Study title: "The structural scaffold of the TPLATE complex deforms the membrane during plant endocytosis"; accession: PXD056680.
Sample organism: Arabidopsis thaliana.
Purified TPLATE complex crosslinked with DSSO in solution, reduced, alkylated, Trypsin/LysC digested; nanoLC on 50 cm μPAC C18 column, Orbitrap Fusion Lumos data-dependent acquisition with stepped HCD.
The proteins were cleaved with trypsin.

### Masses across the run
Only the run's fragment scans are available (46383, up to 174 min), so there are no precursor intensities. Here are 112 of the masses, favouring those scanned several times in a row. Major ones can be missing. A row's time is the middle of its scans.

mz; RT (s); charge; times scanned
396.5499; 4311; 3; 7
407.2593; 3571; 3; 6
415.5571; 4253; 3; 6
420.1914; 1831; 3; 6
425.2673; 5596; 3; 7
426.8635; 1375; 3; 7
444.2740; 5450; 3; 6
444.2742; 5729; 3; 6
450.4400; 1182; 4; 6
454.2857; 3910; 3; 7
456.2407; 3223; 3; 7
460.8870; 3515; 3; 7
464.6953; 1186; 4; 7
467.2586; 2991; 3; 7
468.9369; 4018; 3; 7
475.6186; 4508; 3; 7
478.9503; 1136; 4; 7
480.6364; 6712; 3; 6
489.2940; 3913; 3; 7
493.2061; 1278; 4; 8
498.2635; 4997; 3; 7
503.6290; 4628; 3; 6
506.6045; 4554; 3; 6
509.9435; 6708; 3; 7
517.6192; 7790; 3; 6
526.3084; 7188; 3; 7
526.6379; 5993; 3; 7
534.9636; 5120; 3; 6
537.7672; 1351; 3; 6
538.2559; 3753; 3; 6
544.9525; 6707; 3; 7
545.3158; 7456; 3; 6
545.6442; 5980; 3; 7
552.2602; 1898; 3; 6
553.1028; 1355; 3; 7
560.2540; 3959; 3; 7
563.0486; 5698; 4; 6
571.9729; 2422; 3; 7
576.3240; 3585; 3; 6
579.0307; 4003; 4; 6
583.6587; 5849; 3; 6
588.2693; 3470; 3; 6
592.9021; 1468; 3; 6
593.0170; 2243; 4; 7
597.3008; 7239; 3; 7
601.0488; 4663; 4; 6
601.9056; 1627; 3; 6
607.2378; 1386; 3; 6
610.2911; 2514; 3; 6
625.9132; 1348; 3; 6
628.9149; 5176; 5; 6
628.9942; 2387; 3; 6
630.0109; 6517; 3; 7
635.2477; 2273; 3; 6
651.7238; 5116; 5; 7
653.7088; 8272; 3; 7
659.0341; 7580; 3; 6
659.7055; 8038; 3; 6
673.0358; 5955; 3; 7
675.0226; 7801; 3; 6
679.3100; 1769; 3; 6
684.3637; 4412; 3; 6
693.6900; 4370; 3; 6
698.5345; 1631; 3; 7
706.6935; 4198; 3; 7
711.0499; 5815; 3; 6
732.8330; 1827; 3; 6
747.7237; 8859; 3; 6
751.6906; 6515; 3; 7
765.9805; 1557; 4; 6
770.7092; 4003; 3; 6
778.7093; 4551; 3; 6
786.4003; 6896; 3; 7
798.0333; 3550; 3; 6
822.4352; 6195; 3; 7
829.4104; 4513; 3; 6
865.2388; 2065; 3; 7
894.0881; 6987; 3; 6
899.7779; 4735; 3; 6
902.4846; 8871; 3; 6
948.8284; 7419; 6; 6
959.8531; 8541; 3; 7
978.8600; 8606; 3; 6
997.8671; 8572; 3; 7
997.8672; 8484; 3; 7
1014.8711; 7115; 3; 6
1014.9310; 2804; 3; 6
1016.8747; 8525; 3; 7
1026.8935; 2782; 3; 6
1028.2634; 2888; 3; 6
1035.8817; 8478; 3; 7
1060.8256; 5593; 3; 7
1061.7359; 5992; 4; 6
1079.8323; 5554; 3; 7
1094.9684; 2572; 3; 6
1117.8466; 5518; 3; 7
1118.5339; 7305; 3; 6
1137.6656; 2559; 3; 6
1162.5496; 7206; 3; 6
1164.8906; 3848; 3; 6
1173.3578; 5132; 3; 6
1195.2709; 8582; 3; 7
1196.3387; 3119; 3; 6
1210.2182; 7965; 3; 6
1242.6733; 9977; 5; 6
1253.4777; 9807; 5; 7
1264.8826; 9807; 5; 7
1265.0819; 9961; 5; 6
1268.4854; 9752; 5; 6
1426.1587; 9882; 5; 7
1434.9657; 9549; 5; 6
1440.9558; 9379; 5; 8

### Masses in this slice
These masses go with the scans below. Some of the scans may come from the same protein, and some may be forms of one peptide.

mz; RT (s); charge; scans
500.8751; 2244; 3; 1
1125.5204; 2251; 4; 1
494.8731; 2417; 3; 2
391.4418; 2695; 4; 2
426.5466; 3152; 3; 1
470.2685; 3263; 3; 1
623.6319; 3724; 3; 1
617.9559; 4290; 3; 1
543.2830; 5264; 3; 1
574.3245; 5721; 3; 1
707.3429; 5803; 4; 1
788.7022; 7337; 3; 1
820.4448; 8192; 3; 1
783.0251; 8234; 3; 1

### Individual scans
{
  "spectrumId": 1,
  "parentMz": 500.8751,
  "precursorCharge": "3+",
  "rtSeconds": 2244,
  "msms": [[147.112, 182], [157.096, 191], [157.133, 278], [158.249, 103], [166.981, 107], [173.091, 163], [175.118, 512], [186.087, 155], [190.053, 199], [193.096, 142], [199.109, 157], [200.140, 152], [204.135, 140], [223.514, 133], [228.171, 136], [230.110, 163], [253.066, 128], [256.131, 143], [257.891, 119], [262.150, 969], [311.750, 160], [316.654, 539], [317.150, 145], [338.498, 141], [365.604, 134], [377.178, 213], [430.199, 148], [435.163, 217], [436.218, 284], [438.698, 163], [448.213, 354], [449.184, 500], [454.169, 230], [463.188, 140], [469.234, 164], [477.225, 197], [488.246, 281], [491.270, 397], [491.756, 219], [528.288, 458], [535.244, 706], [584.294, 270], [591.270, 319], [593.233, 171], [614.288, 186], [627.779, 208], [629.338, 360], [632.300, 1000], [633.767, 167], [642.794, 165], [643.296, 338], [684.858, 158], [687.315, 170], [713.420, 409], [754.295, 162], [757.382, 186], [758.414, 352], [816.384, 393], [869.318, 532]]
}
Peptide: NSHDWNDPSADSR
Confidence: 0.99
Alternatives: none
Protein: Protein ESSENTIAL FOR POTEXVIRUS ACCUMULATION 1 (EXA1, Q9FMM3)
Ion assignments:
mz,ion
175.118,y1
262.150,y2
377.178,y3
448.213,y4
535.244,y5
632.300,y6
316.654,y6^2
454.169,b4
754.295,b6
869.318,b7
435.163,b7^2
430.199,y4-H2O
614.288,y6-H2O
256.131,internal-PSA

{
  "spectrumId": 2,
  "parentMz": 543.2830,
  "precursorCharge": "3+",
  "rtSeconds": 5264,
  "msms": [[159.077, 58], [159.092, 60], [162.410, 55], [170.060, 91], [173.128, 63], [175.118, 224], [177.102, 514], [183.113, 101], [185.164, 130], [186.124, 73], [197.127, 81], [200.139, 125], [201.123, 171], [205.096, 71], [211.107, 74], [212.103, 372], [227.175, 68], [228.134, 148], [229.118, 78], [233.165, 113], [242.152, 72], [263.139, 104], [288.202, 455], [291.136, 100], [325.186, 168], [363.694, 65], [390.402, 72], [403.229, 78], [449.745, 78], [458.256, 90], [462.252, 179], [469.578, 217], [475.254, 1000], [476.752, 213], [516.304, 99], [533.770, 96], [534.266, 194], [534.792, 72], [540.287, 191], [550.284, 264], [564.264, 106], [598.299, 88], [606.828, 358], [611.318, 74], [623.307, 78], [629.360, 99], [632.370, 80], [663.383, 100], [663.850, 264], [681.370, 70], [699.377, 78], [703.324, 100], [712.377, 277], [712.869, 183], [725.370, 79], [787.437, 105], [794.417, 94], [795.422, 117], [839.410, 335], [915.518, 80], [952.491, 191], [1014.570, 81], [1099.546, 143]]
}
Peptide: GFPNLFINNAHDIR
Confidence: 0.99
Alternatives: none
Protein: Ribose-phosphate pyrophosphokinase 4 (PRS4, Q680A5)
Ion assignments:
mz,ion
175.118,y1
288.202,y2
403.229,y3
540.287,y4
611.318,y5
725.370,y6
839.410,y7
952.491,y8
476.752,y8^2
1099.546,y9
550.284,y9^2
606.828,y10^2
663.850,y11^2
712.377,y12^2
475.254,y12^3
205.096,b2
177.102,a2
325.186,internal-PNL
699.377,internal-PNLFIN

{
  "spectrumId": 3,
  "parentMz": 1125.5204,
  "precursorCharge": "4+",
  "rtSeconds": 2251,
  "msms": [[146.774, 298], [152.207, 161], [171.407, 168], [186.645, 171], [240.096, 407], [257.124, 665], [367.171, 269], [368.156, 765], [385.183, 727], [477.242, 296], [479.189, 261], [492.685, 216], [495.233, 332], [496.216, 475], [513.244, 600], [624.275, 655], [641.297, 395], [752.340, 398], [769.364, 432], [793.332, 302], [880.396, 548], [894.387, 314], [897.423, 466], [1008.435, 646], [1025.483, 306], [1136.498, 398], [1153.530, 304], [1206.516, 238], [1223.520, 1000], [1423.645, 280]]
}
Peptide: QQQQQQQQQQQQQQQQQQQQQQQQTVSQNTNSDQSSR with an M+2 precursor
Confidence: 0.85
Alternatives: none
Protein: Transcriptional corepressor SEUSS (SEU, Q8W234)
Ion assignments:
mz,ion
477.242,y4
793.332,y7
894.387,y8
1008.435,y9
1136.498,y10
1223.520,y11
1423.645,y13
257.124,b2
385.183,b3
513.244,b4
641.297,b5
769.364,b6
897.423,b7
1025.483,b8
1153.530,b9
1206.516,y11-NH3
240.096,b2-NH3
367.171,b3-H2O
368.156,b3-NH3
495.233,b4-H2O
496.216,b4-NH3
624.275,b5-NH3
752.340,b6-NH3
880.396,b7-NH3

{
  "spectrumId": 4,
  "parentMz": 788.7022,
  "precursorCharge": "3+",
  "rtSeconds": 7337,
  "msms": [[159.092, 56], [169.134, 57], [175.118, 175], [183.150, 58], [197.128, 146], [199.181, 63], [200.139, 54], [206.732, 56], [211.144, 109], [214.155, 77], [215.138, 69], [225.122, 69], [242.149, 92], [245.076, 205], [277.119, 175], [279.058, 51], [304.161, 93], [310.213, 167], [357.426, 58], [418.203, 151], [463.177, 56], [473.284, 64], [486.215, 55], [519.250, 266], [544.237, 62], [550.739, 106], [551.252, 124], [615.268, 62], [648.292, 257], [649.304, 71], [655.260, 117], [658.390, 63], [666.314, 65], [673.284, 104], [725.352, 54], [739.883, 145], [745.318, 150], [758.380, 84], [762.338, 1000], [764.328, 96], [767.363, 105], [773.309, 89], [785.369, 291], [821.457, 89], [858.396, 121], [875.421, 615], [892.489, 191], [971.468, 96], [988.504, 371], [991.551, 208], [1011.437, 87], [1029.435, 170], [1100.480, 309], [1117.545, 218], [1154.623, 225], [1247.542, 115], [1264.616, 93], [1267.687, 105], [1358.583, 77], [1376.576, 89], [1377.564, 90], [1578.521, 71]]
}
Peptide: QIDEEGIEDAFELLNETNER
Confidence: 0.99
Alternatives: none
Protein: Coatomer subunit beta'-1 (At1g79990, Q9CAA0)
Ion assignments:
mz,ion
175.118,y1
304.161,y2
418.203,y3
519.250,y4
648.292,y5
762.338,y6
875.421,y7
988.504,y8
1117.545,y9
1264.616,y10
242.149,b2
486.215,b4
615.268,b5
785.369,b7
1029.435,b9
1100.480,b10
1247.542,b11
1376.576,b12
745.318,y6-NH3
858.396,y7-NH3
971.468,y8-NH3
225.122,b2-NH3
655.260,b6-NH3
767.363,b7-H2O
1011.437,b9-H2O
1358.583,b12-H2O
214.155,a2
245.076,internal-DE
277.119,internal-FE

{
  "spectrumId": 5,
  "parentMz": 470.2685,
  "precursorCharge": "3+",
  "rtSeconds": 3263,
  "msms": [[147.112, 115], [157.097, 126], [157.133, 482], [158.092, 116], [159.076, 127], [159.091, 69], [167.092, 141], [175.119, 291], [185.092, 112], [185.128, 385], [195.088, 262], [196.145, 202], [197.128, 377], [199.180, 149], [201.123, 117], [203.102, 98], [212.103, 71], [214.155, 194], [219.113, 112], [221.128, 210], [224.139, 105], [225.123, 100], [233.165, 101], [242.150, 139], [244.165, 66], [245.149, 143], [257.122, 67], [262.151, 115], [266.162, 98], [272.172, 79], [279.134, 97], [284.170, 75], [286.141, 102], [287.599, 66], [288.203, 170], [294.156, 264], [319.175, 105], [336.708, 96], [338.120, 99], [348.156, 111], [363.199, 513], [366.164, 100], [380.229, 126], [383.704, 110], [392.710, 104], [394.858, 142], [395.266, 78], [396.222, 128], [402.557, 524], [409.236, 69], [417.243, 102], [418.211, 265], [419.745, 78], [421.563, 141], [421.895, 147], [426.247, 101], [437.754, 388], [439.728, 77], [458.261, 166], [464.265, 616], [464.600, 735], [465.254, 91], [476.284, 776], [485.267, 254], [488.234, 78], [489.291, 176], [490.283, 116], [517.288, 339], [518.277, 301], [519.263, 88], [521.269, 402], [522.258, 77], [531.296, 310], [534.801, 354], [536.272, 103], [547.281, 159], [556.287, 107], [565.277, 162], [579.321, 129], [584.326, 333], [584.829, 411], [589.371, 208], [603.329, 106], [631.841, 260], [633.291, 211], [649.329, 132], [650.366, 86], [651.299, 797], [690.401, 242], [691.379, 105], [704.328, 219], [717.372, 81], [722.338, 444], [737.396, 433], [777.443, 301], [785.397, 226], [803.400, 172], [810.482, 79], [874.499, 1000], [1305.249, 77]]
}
Peptide: QIVGHPSTILTSR
Confidence: 0.99
Alternatives: none
Protein: Carbon catabolite repressor protein 4 homolog 2 (CCR4-2, Q9M2F8)
Ion assignments:
mz,ion
175.119,y1
262.151,y2
363.199,y3
476.284,y4
589.371,y5
777.443,y7
874.499,y8
437.754,y8^2
534.801,y10^2
584.326,y11^2
242.150,b2
158.092,y1-NH3
336.708,y6-H2O^2
224.139,b2-H2O
225.123,b2-NH3
380.229,b4-H2O
517.288,b5-H2O
518.277,b5-NH3
803.400,b8-NH3
458.261,b9-H2O^2
214.155,a2
464.265,parent-H2O^3
464.600,parent-NH3^3
286.141,internal-PST
294.156,internal-VGH
584.829,y11^2 iso1

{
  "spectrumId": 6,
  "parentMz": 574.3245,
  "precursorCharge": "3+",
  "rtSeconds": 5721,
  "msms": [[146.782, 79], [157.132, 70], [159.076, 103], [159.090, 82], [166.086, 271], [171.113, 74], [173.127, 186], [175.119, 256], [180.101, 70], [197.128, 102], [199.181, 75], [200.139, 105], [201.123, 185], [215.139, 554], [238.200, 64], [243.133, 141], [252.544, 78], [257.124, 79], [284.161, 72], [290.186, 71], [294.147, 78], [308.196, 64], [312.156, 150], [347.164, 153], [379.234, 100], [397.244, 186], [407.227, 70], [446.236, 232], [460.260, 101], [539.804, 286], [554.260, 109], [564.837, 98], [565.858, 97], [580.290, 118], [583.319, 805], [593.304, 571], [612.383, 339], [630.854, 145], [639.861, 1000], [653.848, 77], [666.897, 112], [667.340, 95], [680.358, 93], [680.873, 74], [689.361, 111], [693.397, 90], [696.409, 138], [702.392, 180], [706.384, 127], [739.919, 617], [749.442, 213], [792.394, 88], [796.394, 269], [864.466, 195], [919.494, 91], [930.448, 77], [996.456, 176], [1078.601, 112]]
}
Peptide: EISILSTIDHPNIIR
Confidence: 0.99
Alternatives: none
Protein: Serine/threonine-protein kinase ATG1a (ATG1A, Q94C95)
Ion assignments:
mz,ion
175.119,y1
612.383,y5
749.442,y6
864.466,y7
1078.601,y9
539.804,y9^2
583.319,y10^2
639.861,y11^2
696.409,y12^2
739.919,y13^2
243.133,b2
630.854,y11-H2O^2
312.156,b3-H2O
215.139,a2
173.127,internal-IS-CO
201.123,internal-IS

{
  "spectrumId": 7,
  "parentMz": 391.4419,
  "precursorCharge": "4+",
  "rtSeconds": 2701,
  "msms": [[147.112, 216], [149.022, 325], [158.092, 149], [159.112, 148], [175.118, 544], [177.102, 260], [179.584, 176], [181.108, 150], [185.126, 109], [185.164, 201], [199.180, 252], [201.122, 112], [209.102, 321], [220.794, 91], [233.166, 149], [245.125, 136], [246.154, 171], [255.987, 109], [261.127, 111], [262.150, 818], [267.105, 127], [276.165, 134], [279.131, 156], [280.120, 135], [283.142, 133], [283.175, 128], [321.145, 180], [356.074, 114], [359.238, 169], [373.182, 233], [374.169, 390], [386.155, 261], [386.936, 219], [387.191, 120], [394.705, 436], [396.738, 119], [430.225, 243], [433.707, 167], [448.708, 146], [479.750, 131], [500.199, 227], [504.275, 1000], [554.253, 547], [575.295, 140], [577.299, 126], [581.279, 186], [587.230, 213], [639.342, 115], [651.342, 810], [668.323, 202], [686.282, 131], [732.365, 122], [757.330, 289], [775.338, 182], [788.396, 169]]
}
Peptide: EHHNSVAHFLESR
Confidence: 0.99
Alternatives: none
Protein: Coatomer subunit beta'-1 (At1g79990, Q9CAA0)
Ion assignments:
mz,ion
175.118,y1
262.150,y2
504.275,y4
651.342,y5
788.396,y6
394.705,y6^2
430.225,y7^2
479.750,y8^2
267.105,b2
775.338,b7
158.092,y1-NH3
245.125,y2-NH3
373.182,y3-H2O
374.169,y3-NH3
386.155,b3-H2O
500.199,b4-H2O
587.230,b5-H2O
686.282,b6-H2O
757.330,b7-H2O
386.936,parent-H2O^4
387.191,parent-NH3^4
181.108,internal-AH-CO
209.102,internal-AH

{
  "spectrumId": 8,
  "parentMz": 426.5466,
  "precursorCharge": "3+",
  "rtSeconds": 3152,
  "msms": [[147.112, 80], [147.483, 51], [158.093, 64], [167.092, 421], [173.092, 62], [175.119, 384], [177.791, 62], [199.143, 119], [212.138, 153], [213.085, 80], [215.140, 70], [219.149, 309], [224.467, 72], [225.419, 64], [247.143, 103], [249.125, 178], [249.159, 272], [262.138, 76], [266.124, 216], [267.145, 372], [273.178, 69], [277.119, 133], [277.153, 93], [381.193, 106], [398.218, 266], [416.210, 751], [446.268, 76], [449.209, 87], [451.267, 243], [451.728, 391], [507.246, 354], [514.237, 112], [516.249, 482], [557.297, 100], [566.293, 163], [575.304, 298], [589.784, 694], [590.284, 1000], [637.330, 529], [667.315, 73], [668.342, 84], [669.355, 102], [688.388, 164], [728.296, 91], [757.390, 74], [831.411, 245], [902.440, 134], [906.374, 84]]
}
Peptide: VFEAH[Carbamidomethyl]ADYIR
Confidence: 0.90
Alternatives: none
Protein: Coatomer subunit beta'-1 (At1g79990, Q9CAA0)
Ion assignments:
mz,ion
175.119,y1
451.267,y3
566.293,y4
637.330,y5
831.411,y6
416.210,y6^2
902.440,y7
451.728,y7^2
516.249,y8^2
589.784,y9^2
247.143,b2
158.093,y1-NH3
507.246,y8-H2O^2
219.149,a2
249.125,internal-FE-CO
249.159,internal-YI-CO
266.124,internal-AH[Carbamidomethyl]
277.119,internal-FE
277.153,internal-YI
590.284,y9^2 iso1

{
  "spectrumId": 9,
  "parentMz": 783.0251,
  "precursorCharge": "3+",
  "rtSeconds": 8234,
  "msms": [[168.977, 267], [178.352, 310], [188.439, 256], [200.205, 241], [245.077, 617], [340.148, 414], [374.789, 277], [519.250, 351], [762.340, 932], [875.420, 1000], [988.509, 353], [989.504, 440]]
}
Compared with scan 4, this peptide measures about 17.03 Da lighter. Shared peaks include scan 4's y4, y6, y7 and y8.
Peptide: [Gln->pyro-Glu]-QIDEEGIEDAFELLNETNER
Confidence: 0.90
Alternatives: none
Protein: Coatomer subunit beta'-1 (At1g79990, Q9CAA0)
Ion assignments:
mz,ion
519.250,y4
762.340,y6
875.420,y7
988.509,y8
340.148,b3
245.077,internal-DE
989.504,y8 iso1

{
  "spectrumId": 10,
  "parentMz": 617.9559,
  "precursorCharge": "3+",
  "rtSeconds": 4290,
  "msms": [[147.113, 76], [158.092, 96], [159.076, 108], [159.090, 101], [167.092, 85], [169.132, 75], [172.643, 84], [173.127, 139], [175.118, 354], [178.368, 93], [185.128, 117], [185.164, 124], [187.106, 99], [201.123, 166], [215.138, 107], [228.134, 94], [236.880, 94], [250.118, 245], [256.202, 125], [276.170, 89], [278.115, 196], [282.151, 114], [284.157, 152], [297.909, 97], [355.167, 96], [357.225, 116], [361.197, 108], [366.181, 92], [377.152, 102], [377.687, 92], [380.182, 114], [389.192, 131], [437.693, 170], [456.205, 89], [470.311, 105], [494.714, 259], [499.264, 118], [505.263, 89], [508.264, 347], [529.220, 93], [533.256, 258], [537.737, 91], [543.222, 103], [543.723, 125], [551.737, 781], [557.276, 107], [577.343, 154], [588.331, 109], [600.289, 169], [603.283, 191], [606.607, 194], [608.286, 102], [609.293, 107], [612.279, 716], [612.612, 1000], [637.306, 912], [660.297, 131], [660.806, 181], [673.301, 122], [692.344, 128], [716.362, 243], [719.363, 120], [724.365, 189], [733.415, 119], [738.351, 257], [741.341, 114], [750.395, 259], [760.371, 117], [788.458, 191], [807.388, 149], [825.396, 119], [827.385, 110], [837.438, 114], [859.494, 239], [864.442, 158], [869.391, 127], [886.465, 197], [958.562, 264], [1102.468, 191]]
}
Peptide: [Gln->pyro-Glu]-QQHRPEDNNIEFWR
Confidence: 0.99
Alternatives: none
Protein: Transcriptional corepressor SEUSS (SEU, Q8W234)
Ion assignments:
mz,ion
175.118,y1
361.197,y2
508.264,y3
637.306,y4
750.395,y5
864.442,y6
660.297,y10^2
738.351,y11^2
377.152,b3
533.256,b4
380.182,b6^2
437.693,b7^2
494.714,b8^2
1102.468,b9
551.737,b9^2
608.286,b10^2
158.092,y1-NH3
741.341,b6-H2O
543.222,b9-NH3^2
505.263,a4
612.279,parent-NH3^3
159.090,Imm-W
543.723,b9-NH3^2 iso1
612.612,parent-NH3^3 iso1

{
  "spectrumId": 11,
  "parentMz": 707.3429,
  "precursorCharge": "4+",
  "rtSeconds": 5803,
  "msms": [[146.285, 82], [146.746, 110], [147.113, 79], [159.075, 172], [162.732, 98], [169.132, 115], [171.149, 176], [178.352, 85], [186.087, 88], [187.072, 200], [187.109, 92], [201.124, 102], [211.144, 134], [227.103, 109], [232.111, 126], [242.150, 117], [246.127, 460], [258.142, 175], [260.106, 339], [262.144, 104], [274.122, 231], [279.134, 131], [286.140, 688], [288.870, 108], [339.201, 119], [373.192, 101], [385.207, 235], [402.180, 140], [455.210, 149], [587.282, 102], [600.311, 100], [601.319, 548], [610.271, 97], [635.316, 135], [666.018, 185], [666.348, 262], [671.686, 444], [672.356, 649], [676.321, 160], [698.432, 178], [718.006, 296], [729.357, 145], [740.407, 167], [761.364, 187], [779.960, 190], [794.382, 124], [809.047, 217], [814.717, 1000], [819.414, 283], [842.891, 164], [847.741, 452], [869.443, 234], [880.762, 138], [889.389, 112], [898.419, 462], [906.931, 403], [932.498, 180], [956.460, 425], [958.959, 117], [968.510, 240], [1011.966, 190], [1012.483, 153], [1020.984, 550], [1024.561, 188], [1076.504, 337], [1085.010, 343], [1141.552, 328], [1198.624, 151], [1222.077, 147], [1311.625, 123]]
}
Peptide: ADVVC[Carbamidomethyl]LQEVQSDHFHEIFAPELDK
Confidence: 0.99
Alternatives: none
Protein: Carbon catabolite repressor protein 4 homolog 2 (CCR4-2, Q9M2F8)
Ion assignments:
mz,ion
147.113,y1
601.319,y5
672.356,y6
819.414,y7
932.498,y8
1198.624,y10
842.891,y14^2
906.931,y15^2
956.460,y16^2
1020.984,y17^2
1085.010,y18^2
1141.552,y19^2
761.364,y19^3
814.717,y20^3
847.741,y21^3
880.762,y22^3
187.072,b2
286.140,b3
385.207,b4
898.419,y15-NH3^2
1012.483,y17-NH3^2
1076.504,y18-NH3^2
1311.625,y22-H2O^2
159.075,a2
258.142,a3
227.103,internal-PE
232.111,internal-VC[Carbamidomethyl]-CO
242.150,internal-LQ
246.127,internal-C[Carbamidomethyl]L-CO
260.106,internal-VC[Carbamidomethyl]
274.122,internal-C[Carbamidomethyl]L
373.192,internal-VC[Carbamidomethyl]L
402.180,internal-C[Carbamidomethyl]LQ
455.210,internal-PELD

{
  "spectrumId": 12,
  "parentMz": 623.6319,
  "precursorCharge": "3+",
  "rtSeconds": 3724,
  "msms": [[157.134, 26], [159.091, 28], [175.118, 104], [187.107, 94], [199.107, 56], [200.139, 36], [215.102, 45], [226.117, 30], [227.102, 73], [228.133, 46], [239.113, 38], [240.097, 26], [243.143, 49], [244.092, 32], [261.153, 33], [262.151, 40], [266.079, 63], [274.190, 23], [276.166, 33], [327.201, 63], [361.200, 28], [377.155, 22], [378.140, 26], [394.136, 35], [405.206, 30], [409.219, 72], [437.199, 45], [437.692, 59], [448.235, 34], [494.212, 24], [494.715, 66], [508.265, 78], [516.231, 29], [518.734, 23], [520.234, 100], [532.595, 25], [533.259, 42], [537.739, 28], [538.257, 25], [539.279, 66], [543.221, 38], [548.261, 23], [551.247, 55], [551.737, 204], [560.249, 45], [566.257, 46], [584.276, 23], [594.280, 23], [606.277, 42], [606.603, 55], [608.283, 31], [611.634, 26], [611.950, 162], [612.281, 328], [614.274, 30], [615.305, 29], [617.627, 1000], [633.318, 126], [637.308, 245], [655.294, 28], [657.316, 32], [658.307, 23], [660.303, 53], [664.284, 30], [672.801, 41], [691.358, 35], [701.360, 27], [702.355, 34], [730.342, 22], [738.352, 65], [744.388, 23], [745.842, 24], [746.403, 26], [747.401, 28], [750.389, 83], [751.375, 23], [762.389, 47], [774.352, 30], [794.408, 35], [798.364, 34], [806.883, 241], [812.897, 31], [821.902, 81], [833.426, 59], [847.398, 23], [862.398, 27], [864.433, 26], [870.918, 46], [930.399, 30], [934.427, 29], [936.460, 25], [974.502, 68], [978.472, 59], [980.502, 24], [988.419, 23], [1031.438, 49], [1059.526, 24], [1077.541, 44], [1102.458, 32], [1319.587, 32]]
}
Against scan 10, the neutral mass is about 17.03 Da heavier. Recurring here: that scan's y1, y2, y3, y4, y5, y6, y10^2 and y11^2. Shifted by that mass, divided by the ion's charge: that scan's b9^2 to 560.249.
Peptide: QQHRPEDNNIEFWR
Confidence: 0.99
Alternatives: none
Protein: Transcriptional corepressor SEUSS (SEU, Q8W234)
Ion assignments:
mz,ion
175.118,y1
361.200,y2
508.265,y3
637.308,y4
750.389,y5
864.433,y6
978.472,y7
1319.587,y10
660.303,y10^2
738.352,y11^2
806.883,y12^2
538.257,y12^3
870.918,y13^2
560.249,b9^2
847.398,y6-NH3
798.364,y12-NH3^2
862.398,y13-NH3^2
239.113,b2-H2O
240.097,b2-NH3
377.155,b3-NH3
533.259,b4-NH3
437.199,b7-H2O^2
437.692,b7-NH3^2
988.419,b8-NH3
494.715,b8-NH3^2
1102.458,b9-NH3
551.247,b9-H2O^2
551.737,b9-NH3^2
608.283,b10-NH3^2
672.801,b11-NH3^2
745.842,b12-H2O^2
617.627,parent-H2O^3
199.107,internal-PE-CO
200.139,internal-NI-CO
227.102,internal-PE
228.133,internal-NI
159.091,Imm-W

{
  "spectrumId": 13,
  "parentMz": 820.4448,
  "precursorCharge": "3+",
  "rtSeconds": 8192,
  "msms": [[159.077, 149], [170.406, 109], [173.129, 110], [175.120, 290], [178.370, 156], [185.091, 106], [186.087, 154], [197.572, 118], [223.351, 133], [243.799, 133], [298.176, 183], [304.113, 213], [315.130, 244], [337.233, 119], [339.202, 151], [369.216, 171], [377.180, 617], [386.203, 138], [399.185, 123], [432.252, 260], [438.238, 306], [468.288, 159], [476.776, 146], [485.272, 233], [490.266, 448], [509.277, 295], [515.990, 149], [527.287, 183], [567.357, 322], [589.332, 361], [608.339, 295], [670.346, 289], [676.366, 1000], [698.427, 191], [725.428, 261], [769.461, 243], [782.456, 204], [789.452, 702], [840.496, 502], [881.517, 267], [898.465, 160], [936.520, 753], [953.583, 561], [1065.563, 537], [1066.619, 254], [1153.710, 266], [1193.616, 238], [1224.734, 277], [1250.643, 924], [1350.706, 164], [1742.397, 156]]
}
Peptide: unknown

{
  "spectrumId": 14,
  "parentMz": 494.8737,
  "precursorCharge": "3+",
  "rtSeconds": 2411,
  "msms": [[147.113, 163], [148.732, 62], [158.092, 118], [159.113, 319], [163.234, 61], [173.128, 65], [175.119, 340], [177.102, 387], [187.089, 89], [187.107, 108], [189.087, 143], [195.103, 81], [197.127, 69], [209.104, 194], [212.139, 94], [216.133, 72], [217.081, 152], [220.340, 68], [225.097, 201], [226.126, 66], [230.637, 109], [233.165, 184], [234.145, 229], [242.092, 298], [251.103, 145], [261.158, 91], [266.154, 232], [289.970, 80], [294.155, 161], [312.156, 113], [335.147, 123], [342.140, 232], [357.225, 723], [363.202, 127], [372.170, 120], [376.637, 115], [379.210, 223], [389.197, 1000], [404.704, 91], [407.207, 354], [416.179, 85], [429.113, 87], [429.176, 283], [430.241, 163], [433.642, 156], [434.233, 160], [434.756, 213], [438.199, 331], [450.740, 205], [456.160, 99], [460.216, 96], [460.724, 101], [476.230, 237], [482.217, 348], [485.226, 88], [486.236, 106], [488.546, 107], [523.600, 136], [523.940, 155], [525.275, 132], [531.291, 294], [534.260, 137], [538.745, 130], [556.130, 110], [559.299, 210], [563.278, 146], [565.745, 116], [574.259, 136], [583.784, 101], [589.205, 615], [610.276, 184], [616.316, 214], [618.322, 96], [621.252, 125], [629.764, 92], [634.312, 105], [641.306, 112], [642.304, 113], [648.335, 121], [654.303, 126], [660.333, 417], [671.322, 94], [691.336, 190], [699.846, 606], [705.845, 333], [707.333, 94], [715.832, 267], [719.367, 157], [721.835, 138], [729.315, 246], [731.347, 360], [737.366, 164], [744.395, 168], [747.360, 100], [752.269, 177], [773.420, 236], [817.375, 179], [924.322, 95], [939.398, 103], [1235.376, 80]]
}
Peptide: GVHPPAGDYC[Carbamidomethyl]SHAD
Confidence: 0.90
Alternatives: none
Protein: Coatomer subunit beta'-1 (At1g79990, Q9CAA0)
Ion assignments:
mz,ion
342.140,y3
429.176,y4
589.205,y5
752.269,y6
376.637,y6^2
924.322,y8
294.155,b3
559.299,b6
616.316,b7
731.347,b8

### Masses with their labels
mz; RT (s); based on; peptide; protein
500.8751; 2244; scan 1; NSHDWNDPSADSR; EXA1
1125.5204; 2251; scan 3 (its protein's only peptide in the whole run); QQQQQQQQQQQQQQQQQQQQQQQQTVSQNTNSDQSSR with an M+2 precursor; SEU (rests on one peptide)
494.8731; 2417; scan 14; GVHPPAGDYC[Carbamidomethyl]SHAD; At1g79990
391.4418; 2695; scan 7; EHHNSVAHFLESR; At1g79990
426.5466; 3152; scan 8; VFEAH[Carbamidomethyl]ADYIR; At1g79990
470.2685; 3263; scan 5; QIVGHPSTILTSR; CCR4-2
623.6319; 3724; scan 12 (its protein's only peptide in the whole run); QQHRPEDNNIEFWR; SEU (rests on one peptide)
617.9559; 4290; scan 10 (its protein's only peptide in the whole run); [Gln->pyro-Glu]-QQHRPEDNNIEFWR; SEU (rests on one peptide)
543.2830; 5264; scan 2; GFPNLFINNAHDIR; PRS4
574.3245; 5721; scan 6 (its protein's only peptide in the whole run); EISILSTIDHPNIIR; ATG1A (rests on one peptide)
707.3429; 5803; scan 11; ADVVC[Carbamidomethyl]LQEVQSDHFHEIFAPELDK; CCR4-2
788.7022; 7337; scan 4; QIDEEGIEDAFELLNETNER; At1g79990
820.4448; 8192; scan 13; not assigned; -
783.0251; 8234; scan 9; [Gln->pyro-Glu]-QIDEEGIEDAFELLNETNER; At1g79990

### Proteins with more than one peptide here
- Scans 3, 10 and 12: 2 peptides of Transcriptional corepressor SEUSS (SEU, Q8W234). These scans cover residues 317-330 and 590-626 of its 877 residues.
- Scans 4, 7, 8, 9 and 14: 4 peptides of Coatomer subunit beta'-1 (At1g79990, Q9CAA0). These scans cover residues 94-103, 504-523, 616-628 and 816-829 of its 920 residues.
- Scans 5 and 11: 2 peptides of Carbon catabolite repressor protein 4 homolog 2 (CCR4-2, Q9M2F8). These scans cover residues 203-215 and 295-318 of its 603 residues.